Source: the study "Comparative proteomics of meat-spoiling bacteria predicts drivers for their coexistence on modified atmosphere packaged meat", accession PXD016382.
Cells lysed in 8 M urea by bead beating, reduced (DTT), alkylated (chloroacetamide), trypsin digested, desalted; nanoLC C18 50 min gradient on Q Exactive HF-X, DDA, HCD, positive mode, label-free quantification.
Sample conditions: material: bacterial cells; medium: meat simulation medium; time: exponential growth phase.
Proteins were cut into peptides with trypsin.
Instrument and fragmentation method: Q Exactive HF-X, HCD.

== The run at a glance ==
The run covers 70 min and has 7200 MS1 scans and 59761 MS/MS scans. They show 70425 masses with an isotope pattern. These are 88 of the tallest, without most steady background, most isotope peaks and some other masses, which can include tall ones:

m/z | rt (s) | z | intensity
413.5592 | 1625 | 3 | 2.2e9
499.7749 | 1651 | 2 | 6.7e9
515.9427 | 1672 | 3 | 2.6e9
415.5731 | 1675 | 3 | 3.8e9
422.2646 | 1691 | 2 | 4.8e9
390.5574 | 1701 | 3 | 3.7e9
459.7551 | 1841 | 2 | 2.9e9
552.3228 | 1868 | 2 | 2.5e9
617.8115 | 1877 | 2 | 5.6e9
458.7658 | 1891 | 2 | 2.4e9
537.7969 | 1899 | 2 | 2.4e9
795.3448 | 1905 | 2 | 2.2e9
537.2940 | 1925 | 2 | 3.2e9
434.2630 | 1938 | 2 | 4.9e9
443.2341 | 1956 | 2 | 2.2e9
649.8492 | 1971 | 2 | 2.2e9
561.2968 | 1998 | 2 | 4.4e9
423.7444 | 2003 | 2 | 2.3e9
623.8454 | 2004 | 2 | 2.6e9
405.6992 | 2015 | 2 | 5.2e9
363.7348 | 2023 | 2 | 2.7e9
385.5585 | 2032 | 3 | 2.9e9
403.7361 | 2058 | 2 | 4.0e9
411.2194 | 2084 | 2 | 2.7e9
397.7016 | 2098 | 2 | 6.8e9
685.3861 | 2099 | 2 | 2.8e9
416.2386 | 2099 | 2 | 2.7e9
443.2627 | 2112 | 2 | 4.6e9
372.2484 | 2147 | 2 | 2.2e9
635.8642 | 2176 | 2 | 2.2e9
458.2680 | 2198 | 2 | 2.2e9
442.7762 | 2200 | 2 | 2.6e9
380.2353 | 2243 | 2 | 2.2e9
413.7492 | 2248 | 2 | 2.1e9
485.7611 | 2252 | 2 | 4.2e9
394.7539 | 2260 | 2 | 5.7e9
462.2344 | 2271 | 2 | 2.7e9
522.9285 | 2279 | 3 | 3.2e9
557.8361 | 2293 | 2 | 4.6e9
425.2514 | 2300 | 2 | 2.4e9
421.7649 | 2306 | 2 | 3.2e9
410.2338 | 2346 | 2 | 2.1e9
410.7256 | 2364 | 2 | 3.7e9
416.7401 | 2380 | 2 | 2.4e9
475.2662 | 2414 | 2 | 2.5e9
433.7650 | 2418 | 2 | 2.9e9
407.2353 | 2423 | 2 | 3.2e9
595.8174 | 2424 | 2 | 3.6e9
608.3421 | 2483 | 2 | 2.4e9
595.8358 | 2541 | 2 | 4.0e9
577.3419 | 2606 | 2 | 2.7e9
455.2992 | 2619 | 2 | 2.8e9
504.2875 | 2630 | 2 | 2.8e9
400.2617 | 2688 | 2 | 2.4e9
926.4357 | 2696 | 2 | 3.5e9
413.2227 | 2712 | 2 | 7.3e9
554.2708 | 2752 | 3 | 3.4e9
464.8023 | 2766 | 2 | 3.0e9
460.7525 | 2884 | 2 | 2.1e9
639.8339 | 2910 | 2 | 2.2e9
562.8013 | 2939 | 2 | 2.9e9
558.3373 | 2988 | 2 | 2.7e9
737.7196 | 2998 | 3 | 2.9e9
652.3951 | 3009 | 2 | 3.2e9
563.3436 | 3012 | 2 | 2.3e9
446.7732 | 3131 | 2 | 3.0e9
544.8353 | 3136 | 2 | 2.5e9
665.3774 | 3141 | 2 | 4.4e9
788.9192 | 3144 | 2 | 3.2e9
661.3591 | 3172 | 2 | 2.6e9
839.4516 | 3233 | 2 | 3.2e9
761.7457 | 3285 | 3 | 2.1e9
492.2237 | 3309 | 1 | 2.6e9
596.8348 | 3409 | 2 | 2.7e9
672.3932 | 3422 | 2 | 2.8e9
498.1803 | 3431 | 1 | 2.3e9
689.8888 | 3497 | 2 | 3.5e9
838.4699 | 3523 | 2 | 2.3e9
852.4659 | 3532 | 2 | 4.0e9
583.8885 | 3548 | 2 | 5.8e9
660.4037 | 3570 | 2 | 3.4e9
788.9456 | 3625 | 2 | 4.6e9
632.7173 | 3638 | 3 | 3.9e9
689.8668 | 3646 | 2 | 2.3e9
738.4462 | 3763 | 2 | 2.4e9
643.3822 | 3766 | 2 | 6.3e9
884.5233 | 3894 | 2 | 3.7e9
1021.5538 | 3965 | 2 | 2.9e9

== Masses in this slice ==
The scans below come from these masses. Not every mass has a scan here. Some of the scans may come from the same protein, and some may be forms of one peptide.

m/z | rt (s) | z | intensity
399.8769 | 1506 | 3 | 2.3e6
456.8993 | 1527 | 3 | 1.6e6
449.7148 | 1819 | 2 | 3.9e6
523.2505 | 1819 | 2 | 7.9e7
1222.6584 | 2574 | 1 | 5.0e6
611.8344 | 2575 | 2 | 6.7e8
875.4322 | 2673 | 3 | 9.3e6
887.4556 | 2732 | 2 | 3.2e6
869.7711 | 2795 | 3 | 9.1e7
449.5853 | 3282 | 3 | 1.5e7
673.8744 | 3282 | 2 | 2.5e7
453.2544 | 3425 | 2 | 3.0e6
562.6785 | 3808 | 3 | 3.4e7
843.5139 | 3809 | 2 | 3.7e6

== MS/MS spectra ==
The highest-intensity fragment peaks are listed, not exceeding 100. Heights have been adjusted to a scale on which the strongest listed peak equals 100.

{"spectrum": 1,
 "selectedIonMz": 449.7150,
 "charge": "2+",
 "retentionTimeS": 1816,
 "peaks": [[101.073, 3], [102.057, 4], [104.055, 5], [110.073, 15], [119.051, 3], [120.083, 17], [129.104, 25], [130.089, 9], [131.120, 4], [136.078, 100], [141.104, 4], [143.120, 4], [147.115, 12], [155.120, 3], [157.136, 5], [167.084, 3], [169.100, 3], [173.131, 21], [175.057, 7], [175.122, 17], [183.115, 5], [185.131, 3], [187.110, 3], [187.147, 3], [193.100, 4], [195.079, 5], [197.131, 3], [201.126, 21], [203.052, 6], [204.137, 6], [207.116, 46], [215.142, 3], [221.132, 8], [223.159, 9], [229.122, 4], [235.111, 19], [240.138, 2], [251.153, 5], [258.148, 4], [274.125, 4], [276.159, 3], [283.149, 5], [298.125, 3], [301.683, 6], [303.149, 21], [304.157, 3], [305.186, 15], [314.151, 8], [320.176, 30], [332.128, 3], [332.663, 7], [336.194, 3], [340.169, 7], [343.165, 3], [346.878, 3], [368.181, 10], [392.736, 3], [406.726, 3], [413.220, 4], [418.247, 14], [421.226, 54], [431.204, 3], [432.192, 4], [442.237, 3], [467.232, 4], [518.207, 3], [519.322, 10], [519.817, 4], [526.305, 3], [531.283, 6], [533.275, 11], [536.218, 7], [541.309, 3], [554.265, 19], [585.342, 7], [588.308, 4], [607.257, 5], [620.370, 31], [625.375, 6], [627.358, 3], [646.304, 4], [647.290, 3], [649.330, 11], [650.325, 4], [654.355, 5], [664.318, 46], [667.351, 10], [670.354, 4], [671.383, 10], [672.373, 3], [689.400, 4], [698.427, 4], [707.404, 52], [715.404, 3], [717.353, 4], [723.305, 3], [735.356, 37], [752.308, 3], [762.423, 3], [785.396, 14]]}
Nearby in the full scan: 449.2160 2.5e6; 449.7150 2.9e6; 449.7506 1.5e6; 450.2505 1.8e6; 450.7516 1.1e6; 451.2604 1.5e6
Candidate sequences:
1. YAMDRDK (prob. 95%)
Identified fragments:
104.055 → Imm-M
129.104 → y1-H2O
130.089 → y1-NH3
136.078 → Imm-Y
147.115 → y1
207.116 → a2
235.111 → b2
332.663 → y5++
368.181 → y6++
418.247 → y3
518.207 → MDRD internal
533.275 → y4
646.304 → y5-H2O
647.290 → y5-NH3
664.318 → y5
735.356 → y6
752.308 → b6

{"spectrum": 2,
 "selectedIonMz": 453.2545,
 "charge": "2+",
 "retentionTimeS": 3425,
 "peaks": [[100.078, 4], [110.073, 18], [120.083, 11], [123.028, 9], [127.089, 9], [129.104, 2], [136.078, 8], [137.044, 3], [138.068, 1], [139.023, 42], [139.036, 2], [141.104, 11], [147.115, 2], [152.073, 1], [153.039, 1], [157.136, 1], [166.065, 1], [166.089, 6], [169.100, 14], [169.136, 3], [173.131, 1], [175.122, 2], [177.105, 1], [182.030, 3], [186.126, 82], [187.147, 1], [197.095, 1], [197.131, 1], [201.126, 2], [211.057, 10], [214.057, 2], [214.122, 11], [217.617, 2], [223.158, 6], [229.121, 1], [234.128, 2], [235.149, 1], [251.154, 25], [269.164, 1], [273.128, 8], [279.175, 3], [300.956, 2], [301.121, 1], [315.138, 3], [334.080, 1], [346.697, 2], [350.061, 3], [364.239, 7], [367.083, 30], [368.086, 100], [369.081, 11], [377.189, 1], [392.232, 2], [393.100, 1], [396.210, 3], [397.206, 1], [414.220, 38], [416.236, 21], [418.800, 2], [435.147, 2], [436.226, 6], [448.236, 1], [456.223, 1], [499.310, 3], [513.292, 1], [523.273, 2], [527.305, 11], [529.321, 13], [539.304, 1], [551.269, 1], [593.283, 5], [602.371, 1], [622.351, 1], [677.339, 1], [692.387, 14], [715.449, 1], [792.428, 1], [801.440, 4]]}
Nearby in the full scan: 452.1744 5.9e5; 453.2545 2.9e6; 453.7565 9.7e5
Candidate sequences:
1. NVYLHLF (prob. 50%)
Identified fragments:
110.073 → Imm-H
120.083 → Imm-F
136.078 → Imm-Y
166.089 → y1
186.126 → a2
197.095 → b2-NH3
214.122 → b2
279.175 → y2
346.697 → y5++
364.239 → LHL internal
377.189 → b3
414.220 → YLH internal
416.236 → y3
513.292 → VYLH internal
527.305 → YLHL internal
529.321 → y4
692.387 → y5

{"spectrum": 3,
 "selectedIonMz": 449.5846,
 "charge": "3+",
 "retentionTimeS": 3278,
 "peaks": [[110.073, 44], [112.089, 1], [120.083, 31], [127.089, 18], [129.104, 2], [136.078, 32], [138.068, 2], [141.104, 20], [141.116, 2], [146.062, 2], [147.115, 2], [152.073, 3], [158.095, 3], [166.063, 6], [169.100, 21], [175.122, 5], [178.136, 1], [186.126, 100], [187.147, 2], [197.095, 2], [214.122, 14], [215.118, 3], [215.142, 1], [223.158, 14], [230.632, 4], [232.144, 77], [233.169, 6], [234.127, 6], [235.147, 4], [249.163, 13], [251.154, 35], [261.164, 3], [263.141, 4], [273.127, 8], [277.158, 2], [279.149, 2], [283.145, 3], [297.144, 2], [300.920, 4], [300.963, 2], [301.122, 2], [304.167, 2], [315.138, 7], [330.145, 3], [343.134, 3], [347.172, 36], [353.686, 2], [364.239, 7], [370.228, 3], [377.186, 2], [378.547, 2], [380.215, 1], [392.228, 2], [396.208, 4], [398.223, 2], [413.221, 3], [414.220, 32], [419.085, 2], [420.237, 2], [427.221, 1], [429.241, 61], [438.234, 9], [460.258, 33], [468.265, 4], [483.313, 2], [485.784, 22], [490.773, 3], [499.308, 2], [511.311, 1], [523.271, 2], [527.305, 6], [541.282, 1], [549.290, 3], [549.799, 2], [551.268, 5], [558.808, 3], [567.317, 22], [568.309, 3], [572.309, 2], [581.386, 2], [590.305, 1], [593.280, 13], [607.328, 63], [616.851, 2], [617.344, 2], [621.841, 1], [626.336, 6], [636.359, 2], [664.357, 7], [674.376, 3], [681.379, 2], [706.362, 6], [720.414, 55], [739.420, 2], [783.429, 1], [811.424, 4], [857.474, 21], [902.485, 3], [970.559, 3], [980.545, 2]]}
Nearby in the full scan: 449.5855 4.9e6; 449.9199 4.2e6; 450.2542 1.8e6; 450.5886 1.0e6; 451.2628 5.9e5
Candidate sequences:
1. NVYLHLFLDGR (prob. 99%)
Identified fragments:
110.073 → Imm-H
112.089 → Imm-R-NH3
120.083 → Imm-F
136.078 → Imm-Y
158.095 → y1-NH3
175.122 → y1
186.126 → a2
197.095 → b2-NH3
214.122 → b2
215.118 → y2-NH3
223.158 → LH-CO internal
230.632 → y4++
232.144 → y2
233.169 → LF-CO internal
235.147 → VY-CO internal
249.163 → YL-CO internal
251.154 → LH internal
261.164 → LF internal
263.141 → VY internal
277.158 → YL internal
304.167 → y5++
330.145 → y3-NH3
347.172 → y3
364.239 → LHL internal
377.186 → b3
378.547 → y9+++
398.223 → HLF internal
414.220 → YLH internal
420.237 → y7-H2O++
429.241 → y7++
460.258 → y4
485.784 → y8++
511.311 → LHLF internal
527.305 → YLHL internal
558.808 → y9-NH3++
567.317 → y9++
590.305 → y5-NH3
607.328 → y5
616.851 → y10++
720.414 → y6
857.474 → y7
970.559 → y8

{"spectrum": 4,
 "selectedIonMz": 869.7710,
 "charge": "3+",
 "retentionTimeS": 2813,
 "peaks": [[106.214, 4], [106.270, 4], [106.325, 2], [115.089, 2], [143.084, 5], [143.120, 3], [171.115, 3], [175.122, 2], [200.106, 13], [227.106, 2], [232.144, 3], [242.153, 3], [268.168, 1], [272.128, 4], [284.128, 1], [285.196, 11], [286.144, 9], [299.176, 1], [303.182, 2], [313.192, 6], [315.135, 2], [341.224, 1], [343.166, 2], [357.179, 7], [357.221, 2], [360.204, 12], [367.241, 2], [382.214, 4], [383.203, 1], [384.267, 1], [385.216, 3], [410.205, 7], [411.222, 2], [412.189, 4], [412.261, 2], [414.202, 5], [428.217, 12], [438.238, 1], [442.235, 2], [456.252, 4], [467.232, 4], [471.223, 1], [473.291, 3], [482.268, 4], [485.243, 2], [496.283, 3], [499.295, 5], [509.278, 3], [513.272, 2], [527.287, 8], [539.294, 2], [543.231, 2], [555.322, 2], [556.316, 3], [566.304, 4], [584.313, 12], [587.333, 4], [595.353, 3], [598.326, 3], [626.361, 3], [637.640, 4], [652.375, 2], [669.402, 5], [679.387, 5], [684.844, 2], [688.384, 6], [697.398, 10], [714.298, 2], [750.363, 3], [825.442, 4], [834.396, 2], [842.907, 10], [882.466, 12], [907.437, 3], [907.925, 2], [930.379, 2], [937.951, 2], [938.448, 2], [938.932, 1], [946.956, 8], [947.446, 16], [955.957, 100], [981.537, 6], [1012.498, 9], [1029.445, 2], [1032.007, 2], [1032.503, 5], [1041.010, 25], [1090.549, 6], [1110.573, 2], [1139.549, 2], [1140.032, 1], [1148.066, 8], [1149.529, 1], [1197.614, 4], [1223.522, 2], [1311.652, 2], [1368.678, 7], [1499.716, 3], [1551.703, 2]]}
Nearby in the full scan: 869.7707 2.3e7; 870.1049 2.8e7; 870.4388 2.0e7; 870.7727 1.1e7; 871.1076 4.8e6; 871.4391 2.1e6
Candidate sequences:
1. AAGLDVGLPEGQMGNSEVGHTNIGAGR (prob. 99%)
Identified fragments:
115.089 → a2
143.084 → b2
143.120 → GL-CO internal
171.115 → GL internal
175.122 → y1
200.106 → b3
227.106 → PE internal
232.144 → y2
242.153 → AGL internal
268.168 → GLP internal
272.128 → DVG internal
284.128 → PEG internal
285.196 → a4
286.144 → GLD internal
299.176 → IGAG internal
303.182 → y3
313.192 → b4
315.135 → EGQ internal
360.204 → y4
367.241 → VGLP internal
385.216 → GLDV internal
410.205 → b5-H2O
412.189 → PEGQ internal
428.217 → b5
473.291 → y5
482.268 → y10-H2O++
499.295 → a6
509.278 → b6-H2O
527.287 → b6
543.231 → PEGQM internal
556.316 → a7
566.304 → b7-H2O
584.313 → b7
587.333 → y6
669.402 → a8
679.387 → b8-H2O
684.844 → y14++
688.384 → y7
697.398 → b8
750.363 → y15++
825.442 → y8
834.396 → y17-NH3++
842.907 → y17++
882.466 → y9
907.437 → y18++
946.956 → y19-H2O++
947.446 → y19-NH3++
955.957 → y19++
981.537 → y10
1012.498 → y20++
1032.007 → y21-H2O++
1032.503 → y21-NH3++
1041.010 → y21++
1090.549 → y22++
1110.573 → y11
1139.549 → y23-NH3++
1148.066 → y23++
1197.614 → y12
1311.652 → y13
1368.678 → y14
1499.716 → y15

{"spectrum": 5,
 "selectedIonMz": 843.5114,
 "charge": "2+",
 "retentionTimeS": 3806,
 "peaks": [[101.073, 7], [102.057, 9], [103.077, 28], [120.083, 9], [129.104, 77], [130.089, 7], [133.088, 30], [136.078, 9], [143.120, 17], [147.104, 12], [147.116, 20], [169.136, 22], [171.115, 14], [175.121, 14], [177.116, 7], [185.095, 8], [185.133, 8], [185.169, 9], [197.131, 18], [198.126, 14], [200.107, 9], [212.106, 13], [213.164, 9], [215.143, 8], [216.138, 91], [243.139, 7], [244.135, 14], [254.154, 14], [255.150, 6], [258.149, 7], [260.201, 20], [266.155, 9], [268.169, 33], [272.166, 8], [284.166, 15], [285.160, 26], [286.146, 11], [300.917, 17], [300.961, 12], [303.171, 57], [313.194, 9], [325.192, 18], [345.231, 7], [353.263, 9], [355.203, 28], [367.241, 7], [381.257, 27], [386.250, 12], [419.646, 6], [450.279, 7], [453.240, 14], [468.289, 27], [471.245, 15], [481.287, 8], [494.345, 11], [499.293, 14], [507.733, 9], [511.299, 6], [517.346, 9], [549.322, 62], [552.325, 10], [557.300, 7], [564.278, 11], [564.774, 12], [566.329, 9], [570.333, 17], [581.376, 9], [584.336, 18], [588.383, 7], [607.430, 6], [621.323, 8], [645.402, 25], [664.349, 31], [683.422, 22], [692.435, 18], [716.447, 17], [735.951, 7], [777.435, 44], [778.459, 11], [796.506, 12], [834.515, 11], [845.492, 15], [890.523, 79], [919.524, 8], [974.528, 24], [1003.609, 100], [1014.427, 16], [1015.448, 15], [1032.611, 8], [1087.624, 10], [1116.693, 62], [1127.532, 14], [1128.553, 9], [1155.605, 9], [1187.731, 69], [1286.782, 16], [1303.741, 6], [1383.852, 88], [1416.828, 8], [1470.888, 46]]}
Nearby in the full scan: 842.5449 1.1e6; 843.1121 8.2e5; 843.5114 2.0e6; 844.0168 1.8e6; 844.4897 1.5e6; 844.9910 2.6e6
Candidate sequences:
1. SKSPVAIIILDGFGLR (prob. 99%)
Identified fragments:
120.083 → Imm-F
143.120 → VA-CO internal
169.136 → PV-CO internal
171.115 → VA internal
175.121 → y1
185.095 → SP internal
185.133 → AI internal
197.131 → PV internal
198.126 → b2-H2O
216.138 → b2
266.155 → SPV-H2O internal
268.169 → PVA internal
284.166 → SPV internal
285.160 → b3-H2O
286.146 → b3-NH3
303.171 → b3
313.194 → KSP internal
345.231 → y3
355.203 → SPVA internal
381.257 → PVAI internal
481.287 → b5-H2O
499.293 → b5
549.322 → y5
552.325 → b6-H2O
570.333 → b6
607.430 → PVAIII internal
664.349 → y6
683.422 → y13-H2O++
692.435 → y13++
735.951 → y14++
777.435 → y7
796.506 → b8
834.515 → p-H2O++
890.523 → y8
1003.609 → y9
1116.693 → y10
1187.731 → y11
1383.852 → y13
1470.888 → y14

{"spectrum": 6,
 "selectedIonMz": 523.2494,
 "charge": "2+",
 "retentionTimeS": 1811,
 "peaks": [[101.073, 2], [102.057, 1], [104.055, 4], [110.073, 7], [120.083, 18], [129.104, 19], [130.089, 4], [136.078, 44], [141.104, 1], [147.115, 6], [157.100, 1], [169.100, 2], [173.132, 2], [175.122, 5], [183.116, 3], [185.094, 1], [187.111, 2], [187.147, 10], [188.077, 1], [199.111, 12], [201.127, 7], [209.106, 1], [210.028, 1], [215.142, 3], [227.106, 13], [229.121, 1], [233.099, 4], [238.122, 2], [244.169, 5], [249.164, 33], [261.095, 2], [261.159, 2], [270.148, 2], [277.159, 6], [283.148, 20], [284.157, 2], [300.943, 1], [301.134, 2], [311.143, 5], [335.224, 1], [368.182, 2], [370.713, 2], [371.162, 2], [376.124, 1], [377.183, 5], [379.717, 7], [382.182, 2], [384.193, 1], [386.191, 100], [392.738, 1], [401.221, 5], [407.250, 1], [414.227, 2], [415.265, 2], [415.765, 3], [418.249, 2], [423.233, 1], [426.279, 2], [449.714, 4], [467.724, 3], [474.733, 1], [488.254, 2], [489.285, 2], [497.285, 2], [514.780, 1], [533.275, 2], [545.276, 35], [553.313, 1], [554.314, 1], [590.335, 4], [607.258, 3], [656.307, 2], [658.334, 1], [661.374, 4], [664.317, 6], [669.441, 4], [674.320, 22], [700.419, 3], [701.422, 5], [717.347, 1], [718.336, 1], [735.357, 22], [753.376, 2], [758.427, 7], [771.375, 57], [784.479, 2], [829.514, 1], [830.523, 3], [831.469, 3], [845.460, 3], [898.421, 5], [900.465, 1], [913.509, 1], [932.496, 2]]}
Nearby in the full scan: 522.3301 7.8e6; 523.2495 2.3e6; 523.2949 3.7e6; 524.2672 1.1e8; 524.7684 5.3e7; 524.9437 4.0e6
Against scan 1, the neutral mass is about 147.07 Da heavier. The two peak together, so the shorter may have broken off the longer in the ion source. Shared peaks include scan 1's y1, y3, y4, y5, y6 and y6++. Shifted by that mass: that scan's b2 to 382.182 (b3 here).
Candidate sequences:
1. FYAMDRDK (prob. 99%)
Identified fragments:
104.055 → Imm-M
120.083 → Imm-F
129.104 → y1-H2O
130.089 → y1-NH3
136.078 → Imm-Y
147.115 → y1
283.148 → a2
311.143 → b2
368.182 → y6++
382.182 → b3
401.221 → y3-NH3
418.249 → y3
449.714 → y7++
533.275 → y4
664.317 → y5
717.347 → y6-H2O
718.336 → y6-NH3
735.357 → y6
898.421 → y7

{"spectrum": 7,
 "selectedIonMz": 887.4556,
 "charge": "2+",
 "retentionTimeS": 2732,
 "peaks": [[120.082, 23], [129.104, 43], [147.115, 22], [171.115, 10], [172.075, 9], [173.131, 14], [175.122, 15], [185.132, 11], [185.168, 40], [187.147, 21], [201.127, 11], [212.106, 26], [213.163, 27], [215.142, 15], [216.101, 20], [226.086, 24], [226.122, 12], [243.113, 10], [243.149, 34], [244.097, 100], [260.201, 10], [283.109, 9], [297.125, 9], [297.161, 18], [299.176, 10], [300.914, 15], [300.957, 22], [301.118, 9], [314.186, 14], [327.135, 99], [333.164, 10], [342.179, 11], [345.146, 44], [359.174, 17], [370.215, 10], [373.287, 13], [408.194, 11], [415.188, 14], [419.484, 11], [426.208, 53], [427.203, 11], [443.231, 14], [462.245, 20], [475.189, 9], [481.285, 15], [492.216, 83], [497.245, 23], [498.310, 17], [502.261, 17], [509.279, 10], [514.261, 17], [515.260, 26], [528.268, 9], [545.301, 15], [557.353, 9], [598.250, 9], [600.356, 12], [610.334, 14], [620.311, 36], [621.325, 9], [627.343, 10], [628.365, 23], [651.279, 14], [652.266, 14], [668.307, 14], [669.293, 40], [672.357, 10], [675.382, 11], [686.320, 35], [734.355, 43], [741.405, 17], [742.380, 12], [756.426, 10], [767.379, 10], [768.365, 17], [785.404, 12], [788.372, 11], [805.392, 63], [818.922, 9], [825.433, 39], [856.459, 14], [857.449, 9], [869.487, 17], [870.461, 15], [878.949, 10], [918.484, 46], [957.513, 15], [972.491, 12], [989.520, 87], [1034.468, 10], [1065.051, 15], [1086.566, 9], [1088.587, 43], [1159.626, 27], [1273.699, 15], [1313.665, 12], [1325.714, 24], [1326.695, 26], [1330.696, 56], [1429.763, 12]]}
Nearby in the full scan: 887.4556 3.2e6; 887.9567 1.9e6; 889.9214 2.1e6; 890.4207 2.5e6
Candidate sequences:
1. NETVGNAVALANKPNFD (prob. 99%)
Identified fragments:
120.082 → Imm-F
171.115 → AV internal
172.075 → GN internal
173.131 → TV-CO internal
185.132 → AL internal
201.127 → TV internal
212.106 → PN internal
216.101 → a2
226.086 → b2-H2O
243.113 → GNA internal
243.149 → NK internal
244.097 → b2
299.176 → LAN internal
314.186 → ANK internal
327.135 → b3-H2O
345.146 → b3
359.174 → PNF internal
370.215 → ALAN internal
426.208 → b4-H2O
475.189 → y4-NH3
492.216 → y4
598.250 → b6-NH3
620.311 → y5
668.307 → b7-H2O
669.293 → b7-NH3
686.320 → b7
734.355 → y6
767.379 → b8-H2O
768.365 → b8-NH3
788.372 → y7-NH3
805.392 → y7
878.949 → p-NH3++
918.484 → y8
972.491 → y9-NH3
989.520 → y9
1088.587 → y10
1159.626 → y11
1313.665 → y13-NH3
1330.696 → y13
1429.763 → y14

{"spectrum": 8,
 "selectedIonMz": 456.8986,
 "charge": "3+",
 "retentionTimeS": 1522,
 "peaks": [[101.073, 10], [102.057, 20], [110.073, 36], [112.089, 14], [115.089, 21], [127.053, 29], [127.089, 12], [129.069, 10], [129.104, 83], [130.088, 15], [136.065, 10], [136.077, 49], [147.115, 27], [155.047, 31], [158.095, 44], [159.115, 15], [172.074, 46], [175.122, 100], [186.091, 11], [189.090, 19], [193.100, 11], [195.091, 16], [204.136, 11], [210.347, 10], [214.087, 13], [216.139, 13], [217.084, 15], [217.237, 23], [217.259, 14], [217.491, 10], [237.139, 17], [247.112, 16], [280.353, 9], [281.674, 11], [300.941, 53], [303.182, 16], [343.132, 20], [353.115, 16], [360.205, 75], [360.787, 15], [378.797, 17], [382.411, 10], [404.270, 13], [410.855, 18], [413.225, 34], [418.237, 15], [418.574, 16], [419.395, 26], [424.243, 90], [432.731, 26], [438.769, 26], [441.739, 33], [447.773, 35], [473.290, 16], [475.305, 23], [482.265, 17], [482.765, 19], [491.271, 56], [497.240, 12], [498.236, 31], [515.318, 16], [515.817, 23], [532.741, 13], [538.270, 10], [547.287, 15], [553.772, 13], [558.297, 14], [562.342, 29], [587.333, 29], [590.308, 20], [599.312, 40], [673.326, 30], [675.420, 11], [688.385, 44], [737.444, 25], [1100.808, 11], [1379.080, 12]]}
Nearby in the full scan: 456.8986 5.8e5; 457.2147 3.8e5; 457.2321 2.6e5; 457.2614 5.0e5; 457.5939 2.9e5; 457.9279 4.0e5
Against scan 4, this peptide measures about 1238.62 Da lighter. The peaks in common include scan 4's y1, y3, y4, y5, y6 and y7.
Candidate sequences:
1. GNSEVGHTNIGAGR (prob. 99%)
Identified fragments:
102.057 → Imm-E
110.073 → Imm-H
112.089 → Imm-R-NH3
155.047 → b2-NH3
158.095 → y1-NH3
172.074 → b2
175.122 → y1
186.091 → GAG internal
303.182 → y3
360.205 → y4
413.225 → y8++
432.731 → y9-H2O++
441.739 → y9++
473.290 → y5
482.265 → y10-H2O++
482.765 → y10-NH3++
491.271 → y10++
547.287 → y11-NH3++
587.333 → y6
590.308 → y12-H2O++
599.312 → y12++
688.385 → y7

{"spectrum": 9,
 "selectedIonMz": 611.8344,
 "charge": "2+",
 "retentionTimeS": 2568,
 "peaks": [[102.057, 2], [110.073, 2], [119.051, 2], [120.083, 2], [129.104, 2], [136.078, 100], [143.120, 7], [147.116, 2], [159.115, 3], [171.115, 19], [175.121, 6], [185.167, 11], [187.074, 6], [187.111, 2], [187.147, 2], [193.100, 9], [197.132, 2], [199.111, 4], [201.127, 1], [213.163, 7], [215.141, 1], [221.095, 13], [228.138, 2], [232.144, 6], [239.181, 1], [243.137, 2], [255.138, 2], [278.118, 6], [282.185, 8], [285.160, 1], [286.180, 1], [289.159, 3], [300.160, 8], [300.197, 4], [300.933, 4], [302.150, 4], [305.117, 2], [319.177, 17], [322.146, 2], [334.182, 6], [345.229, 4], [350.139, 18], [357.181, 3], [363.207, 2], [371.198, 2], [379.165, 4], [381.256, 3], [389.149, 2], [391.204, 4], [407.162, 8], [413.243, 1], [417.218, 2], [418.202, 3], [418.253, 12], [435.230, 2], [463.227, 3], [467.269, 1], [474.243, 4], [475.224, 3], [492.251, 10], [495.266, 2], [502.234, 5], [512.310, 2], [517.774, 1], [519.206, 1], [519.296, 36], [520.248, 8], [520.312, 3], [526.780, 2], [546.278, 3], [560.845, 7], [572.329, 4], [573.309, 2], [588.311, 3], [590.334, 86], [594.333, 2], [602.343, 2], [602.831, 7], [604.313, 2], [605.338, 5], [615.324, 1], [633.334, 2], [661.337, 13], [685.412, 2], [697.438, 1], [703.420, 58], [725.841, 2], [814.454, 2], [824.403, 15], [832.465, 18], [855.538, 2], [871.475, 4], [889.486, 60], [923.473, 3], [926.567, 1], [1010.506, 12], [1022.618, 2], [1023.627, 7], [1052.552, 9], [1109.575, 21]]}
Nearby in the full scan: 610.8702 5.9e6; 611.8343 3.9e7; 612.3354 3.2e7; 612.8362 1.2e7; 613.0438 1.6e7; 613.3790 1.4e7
Candidate sequences:
1. LGYGEIATVSGR (prob. 99%)
Identified fragments:
102.057 → Imm-E
136.078 → Imm-Y
143.120 → a2
159.115 → VS-CO internal
171.115 → b2
175.121 → y1
187.074 → GE internal
187.111 → VS internal
193.100 → GY-CO internal
201.127 → TV internal
215.141 → EI-CO internal
221.095 → GY internal
232.144 → y2
243.137 → EI internal
278.118 → GYG internal
286.180 → IAT internal
300.160 → GEI internal
302.150 → y3-NH3
319.177 → y3
334.182 → b3
350.139 → YGE internal
363.207 → a4
371.198 → GEIA internal
391.204 → b4
407.162 → GYGE internal
463.227 → YGEI internal
492.251 → a5
502.234 → b5-H2O
517.774 → y10-H2O++
519.296 → y5
520.248 → b5
526.780 → y10++
572.329 → y6-H2O
573.309 → y6-NH3
590.334 → y6
602.831 → p-H2O++
605.338 → a6
615.324 → b6-H2O
633.334 → b6
685.412 → y7-H2O
703.420 → y7
814.454 → y8-H2O
832.465 → y8
871.475 → y9-H2O
889.486 → y9
1052.552 → y10
1109.575 → y11
Likely co-fragmented peptide: VLSVYGGSDIGR, charge 2, m/z 611.83; its peaks: b2 213.163, b3 300.197, y3 345.229, y6 604.313, y7 661.337, y8 824.403, y9 923.473, y10 1010.506

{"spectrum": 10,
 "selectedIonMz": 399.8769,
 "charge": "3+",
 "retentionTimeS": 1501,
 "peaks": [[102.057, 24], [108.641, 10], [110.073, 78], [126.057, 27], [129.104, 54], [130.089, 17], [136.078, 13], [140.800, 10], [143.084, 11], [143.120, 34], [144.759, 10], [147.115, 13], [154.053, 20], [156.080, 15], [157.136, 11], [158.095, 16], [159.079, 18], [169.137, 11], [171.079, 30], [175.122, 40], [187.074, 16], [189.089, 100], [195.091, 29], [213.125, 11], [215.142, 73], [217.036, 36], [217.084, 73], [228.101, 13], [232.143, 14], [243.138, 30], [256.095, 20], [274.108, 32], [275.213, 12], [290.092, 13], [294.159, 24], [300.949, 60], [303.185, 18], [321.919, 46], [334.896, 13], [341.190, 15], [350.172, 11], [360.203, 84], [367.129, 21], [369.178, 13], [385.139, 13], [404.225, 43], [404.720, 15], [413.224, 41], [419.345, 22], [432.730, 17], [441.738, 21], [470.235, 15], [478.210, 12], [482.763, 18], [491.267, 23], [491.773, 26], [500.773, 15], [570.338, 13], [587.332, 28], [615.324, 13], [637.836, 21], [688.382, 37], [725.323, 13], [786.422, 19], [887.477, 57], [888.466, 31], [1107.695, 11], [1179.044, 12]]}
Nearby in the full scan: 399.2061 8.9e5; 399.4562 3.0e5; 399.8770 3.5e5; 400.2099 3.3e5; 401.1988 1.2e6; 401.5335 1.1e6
Against scan 8, this peptide measures about 171.07 Da lighter. The peaks in common include scan 8's y1, y3, y4, y6, y7, y8++, y9++ and y10++.
Candidate sequences:
1. SEVGHTNIGAGR (prob. 99%)
Identified fragments:
102.057 → Imm-E
110.073 → Imm-H
158.095 → y1-NH3
175.122 → y1
189.089 → a2
217.084 → b2
232.143 → y2
294.159 → VGH internal
303.185 → y3
360.203 → y4
413.224 → y8++
432.730 → y9-H2O++
441.738 → y9++
491.267 → y10++
491.773 → y10++ iso1
587.332 → y6
688.382 → y7
725.323 → b7

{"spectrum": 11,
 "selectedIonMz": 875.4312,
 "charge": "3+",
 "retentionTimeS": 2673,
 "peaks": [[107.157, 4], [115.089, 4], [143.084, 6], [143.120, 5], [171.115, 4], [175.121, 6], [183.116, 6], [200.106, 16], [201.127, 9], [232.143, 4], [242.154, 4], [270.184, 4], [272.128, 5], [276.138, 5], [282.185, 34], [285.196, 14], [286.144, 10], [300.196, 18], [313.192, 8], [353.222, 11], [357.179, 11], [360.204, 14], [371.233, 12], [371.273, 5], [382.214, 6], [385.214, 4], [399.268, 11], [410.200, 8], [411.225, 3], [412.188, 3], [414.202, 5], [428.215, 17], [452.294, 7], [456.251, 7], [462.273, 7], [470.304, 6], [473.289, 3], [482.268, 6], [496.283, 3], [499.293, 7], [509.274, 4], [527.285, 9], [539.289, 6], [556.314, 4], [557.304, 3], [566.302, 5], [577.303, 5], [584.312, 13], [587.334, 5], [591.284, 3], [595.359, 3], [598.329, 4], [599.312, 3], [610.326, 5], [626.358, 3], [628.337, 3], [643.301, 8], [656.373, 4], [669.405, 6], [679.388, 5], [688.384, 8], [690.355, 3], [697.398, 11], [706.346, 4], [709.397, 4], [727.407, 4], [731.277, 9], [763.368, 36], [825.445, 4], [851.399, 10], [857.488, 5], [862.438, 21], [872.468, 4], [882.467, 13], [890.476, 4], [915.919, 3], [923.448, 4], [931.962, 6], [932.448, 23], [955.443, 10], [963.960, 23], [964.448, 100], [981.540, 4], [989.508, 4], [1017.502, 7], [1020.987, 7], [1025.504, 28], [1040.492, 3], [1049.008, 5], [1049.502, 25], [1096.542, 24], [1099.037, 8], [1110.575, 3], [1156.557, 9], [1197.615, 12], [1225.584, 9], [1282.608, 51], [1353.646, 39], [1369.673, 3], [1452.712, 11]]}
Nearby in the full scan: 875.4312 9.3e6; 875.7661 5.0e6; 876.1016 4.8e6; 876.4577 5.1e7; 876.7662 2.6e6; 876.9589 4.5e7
Relative to scan 4, the neutral mass is about 16.98 Da heavier. Recurring here: that scan's y5, y6, y7, y8, y9, y10, y11 and y12. Moved by the same mass, divided by the ion's charge: that scan's y17++ to 851.399, y18++ to 915.919, y19++ to 964.448, y20++ to 1020.987, y21++ to 1049.502.
Candidate sequences:
1. AAGLDVGLPEGQM(ox)GN(deam)SEVGHTNIGAGR (prob. 95%)
Identified fragments:
115.089 → a2
143.084 → b2
175.121 → y1
200.106 → b3
232.143 → y2
242.154 → AGL internal
270.184 → VGL internal
272.128 → DVG internal
285.196 → a4
286.144 → GLD internal
313.192 → b4
357.179 → AGLD internal
360.204 → y4
385.214 → GLDV internal
412.188 → PEGQ internal
473.289 → y5
482.268 → y10-H2O++
499.293 → a6
509.274 → b6-H2O
527.285 → b6
556.314 → a7
566.302 → b7-H2O
584.312 → b7
587.334 → y6
599.312 → y12++
669.405 → a8
679.388 → b8-H2O
688.384 → y7
697.398 → b8
825.445 → y8
851.399 → y17++
882.467 → y9
915.919 → y18++
932.448 → y19-CH4SO++
955.443 → y19-H2O++
964.448 → y19++
981.540 → y10
1017.502 → y21-CH4SO++
1020.987 → y20++
1040.492 → y21-H2O++
1049.502 → y21++
1099.037 → y22++
1110.575 → y11
1156.557 → y23++
1197.615 → y12
1225.584 → b26++
1369.673 → y14
1452.712 → y15-CH4SO

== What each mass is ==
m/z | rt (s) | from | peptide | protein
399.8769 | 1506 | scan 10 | SEVGHTNIGAGR | pgm
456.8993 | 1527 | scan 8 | GNSEVGHTNIGAGR | pgm
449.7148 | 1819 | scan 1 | YAMDRDK | pgm
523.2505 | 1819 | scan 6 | FYAMDRDK | pgm
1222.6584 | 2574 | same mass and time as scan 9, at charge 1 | LGYGEIATVSGR | pgm
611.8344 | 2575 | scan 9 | LGYGEIATVSGR | pgm
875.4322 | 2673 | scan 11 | AAGLDVGLPEGQM(ox)GN(deam)SEVGHTNIGAGR | pgm
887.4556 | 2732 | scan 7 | NETVGNAVALANKPNFD | pgm
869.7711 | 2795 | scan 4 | AAGLDVGLPEGQMGNSEVGHTNIGAGR | pgm
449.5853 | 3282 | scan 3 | NVYLHLFLDGR | pgm
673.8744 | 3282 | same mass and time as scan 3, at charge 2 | NVYLHLFLDGR | pgm
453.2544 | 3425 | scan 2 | NVYLHLF (uncertain) | pgm, if the peptide is right
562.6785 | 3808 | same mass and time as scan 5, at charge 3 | SKSPVAIIILDGFGLR | pgm
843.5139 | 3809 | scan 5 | SKSPVAIIILDGFGLR | pgm

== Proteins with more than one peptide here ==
- Scans 1, 3, 4, 5, 6, 7, 8, 9, 10 and 11: 9 peptides of 2,3-bisphosphoglycerate-independent phosphoglycerate mutase (pgm, A0A2X0R8V4). These scans cover residues 2-34, 47-73, 143-153 and 174-193 of its 509 residues. Scan 2 may belong here too.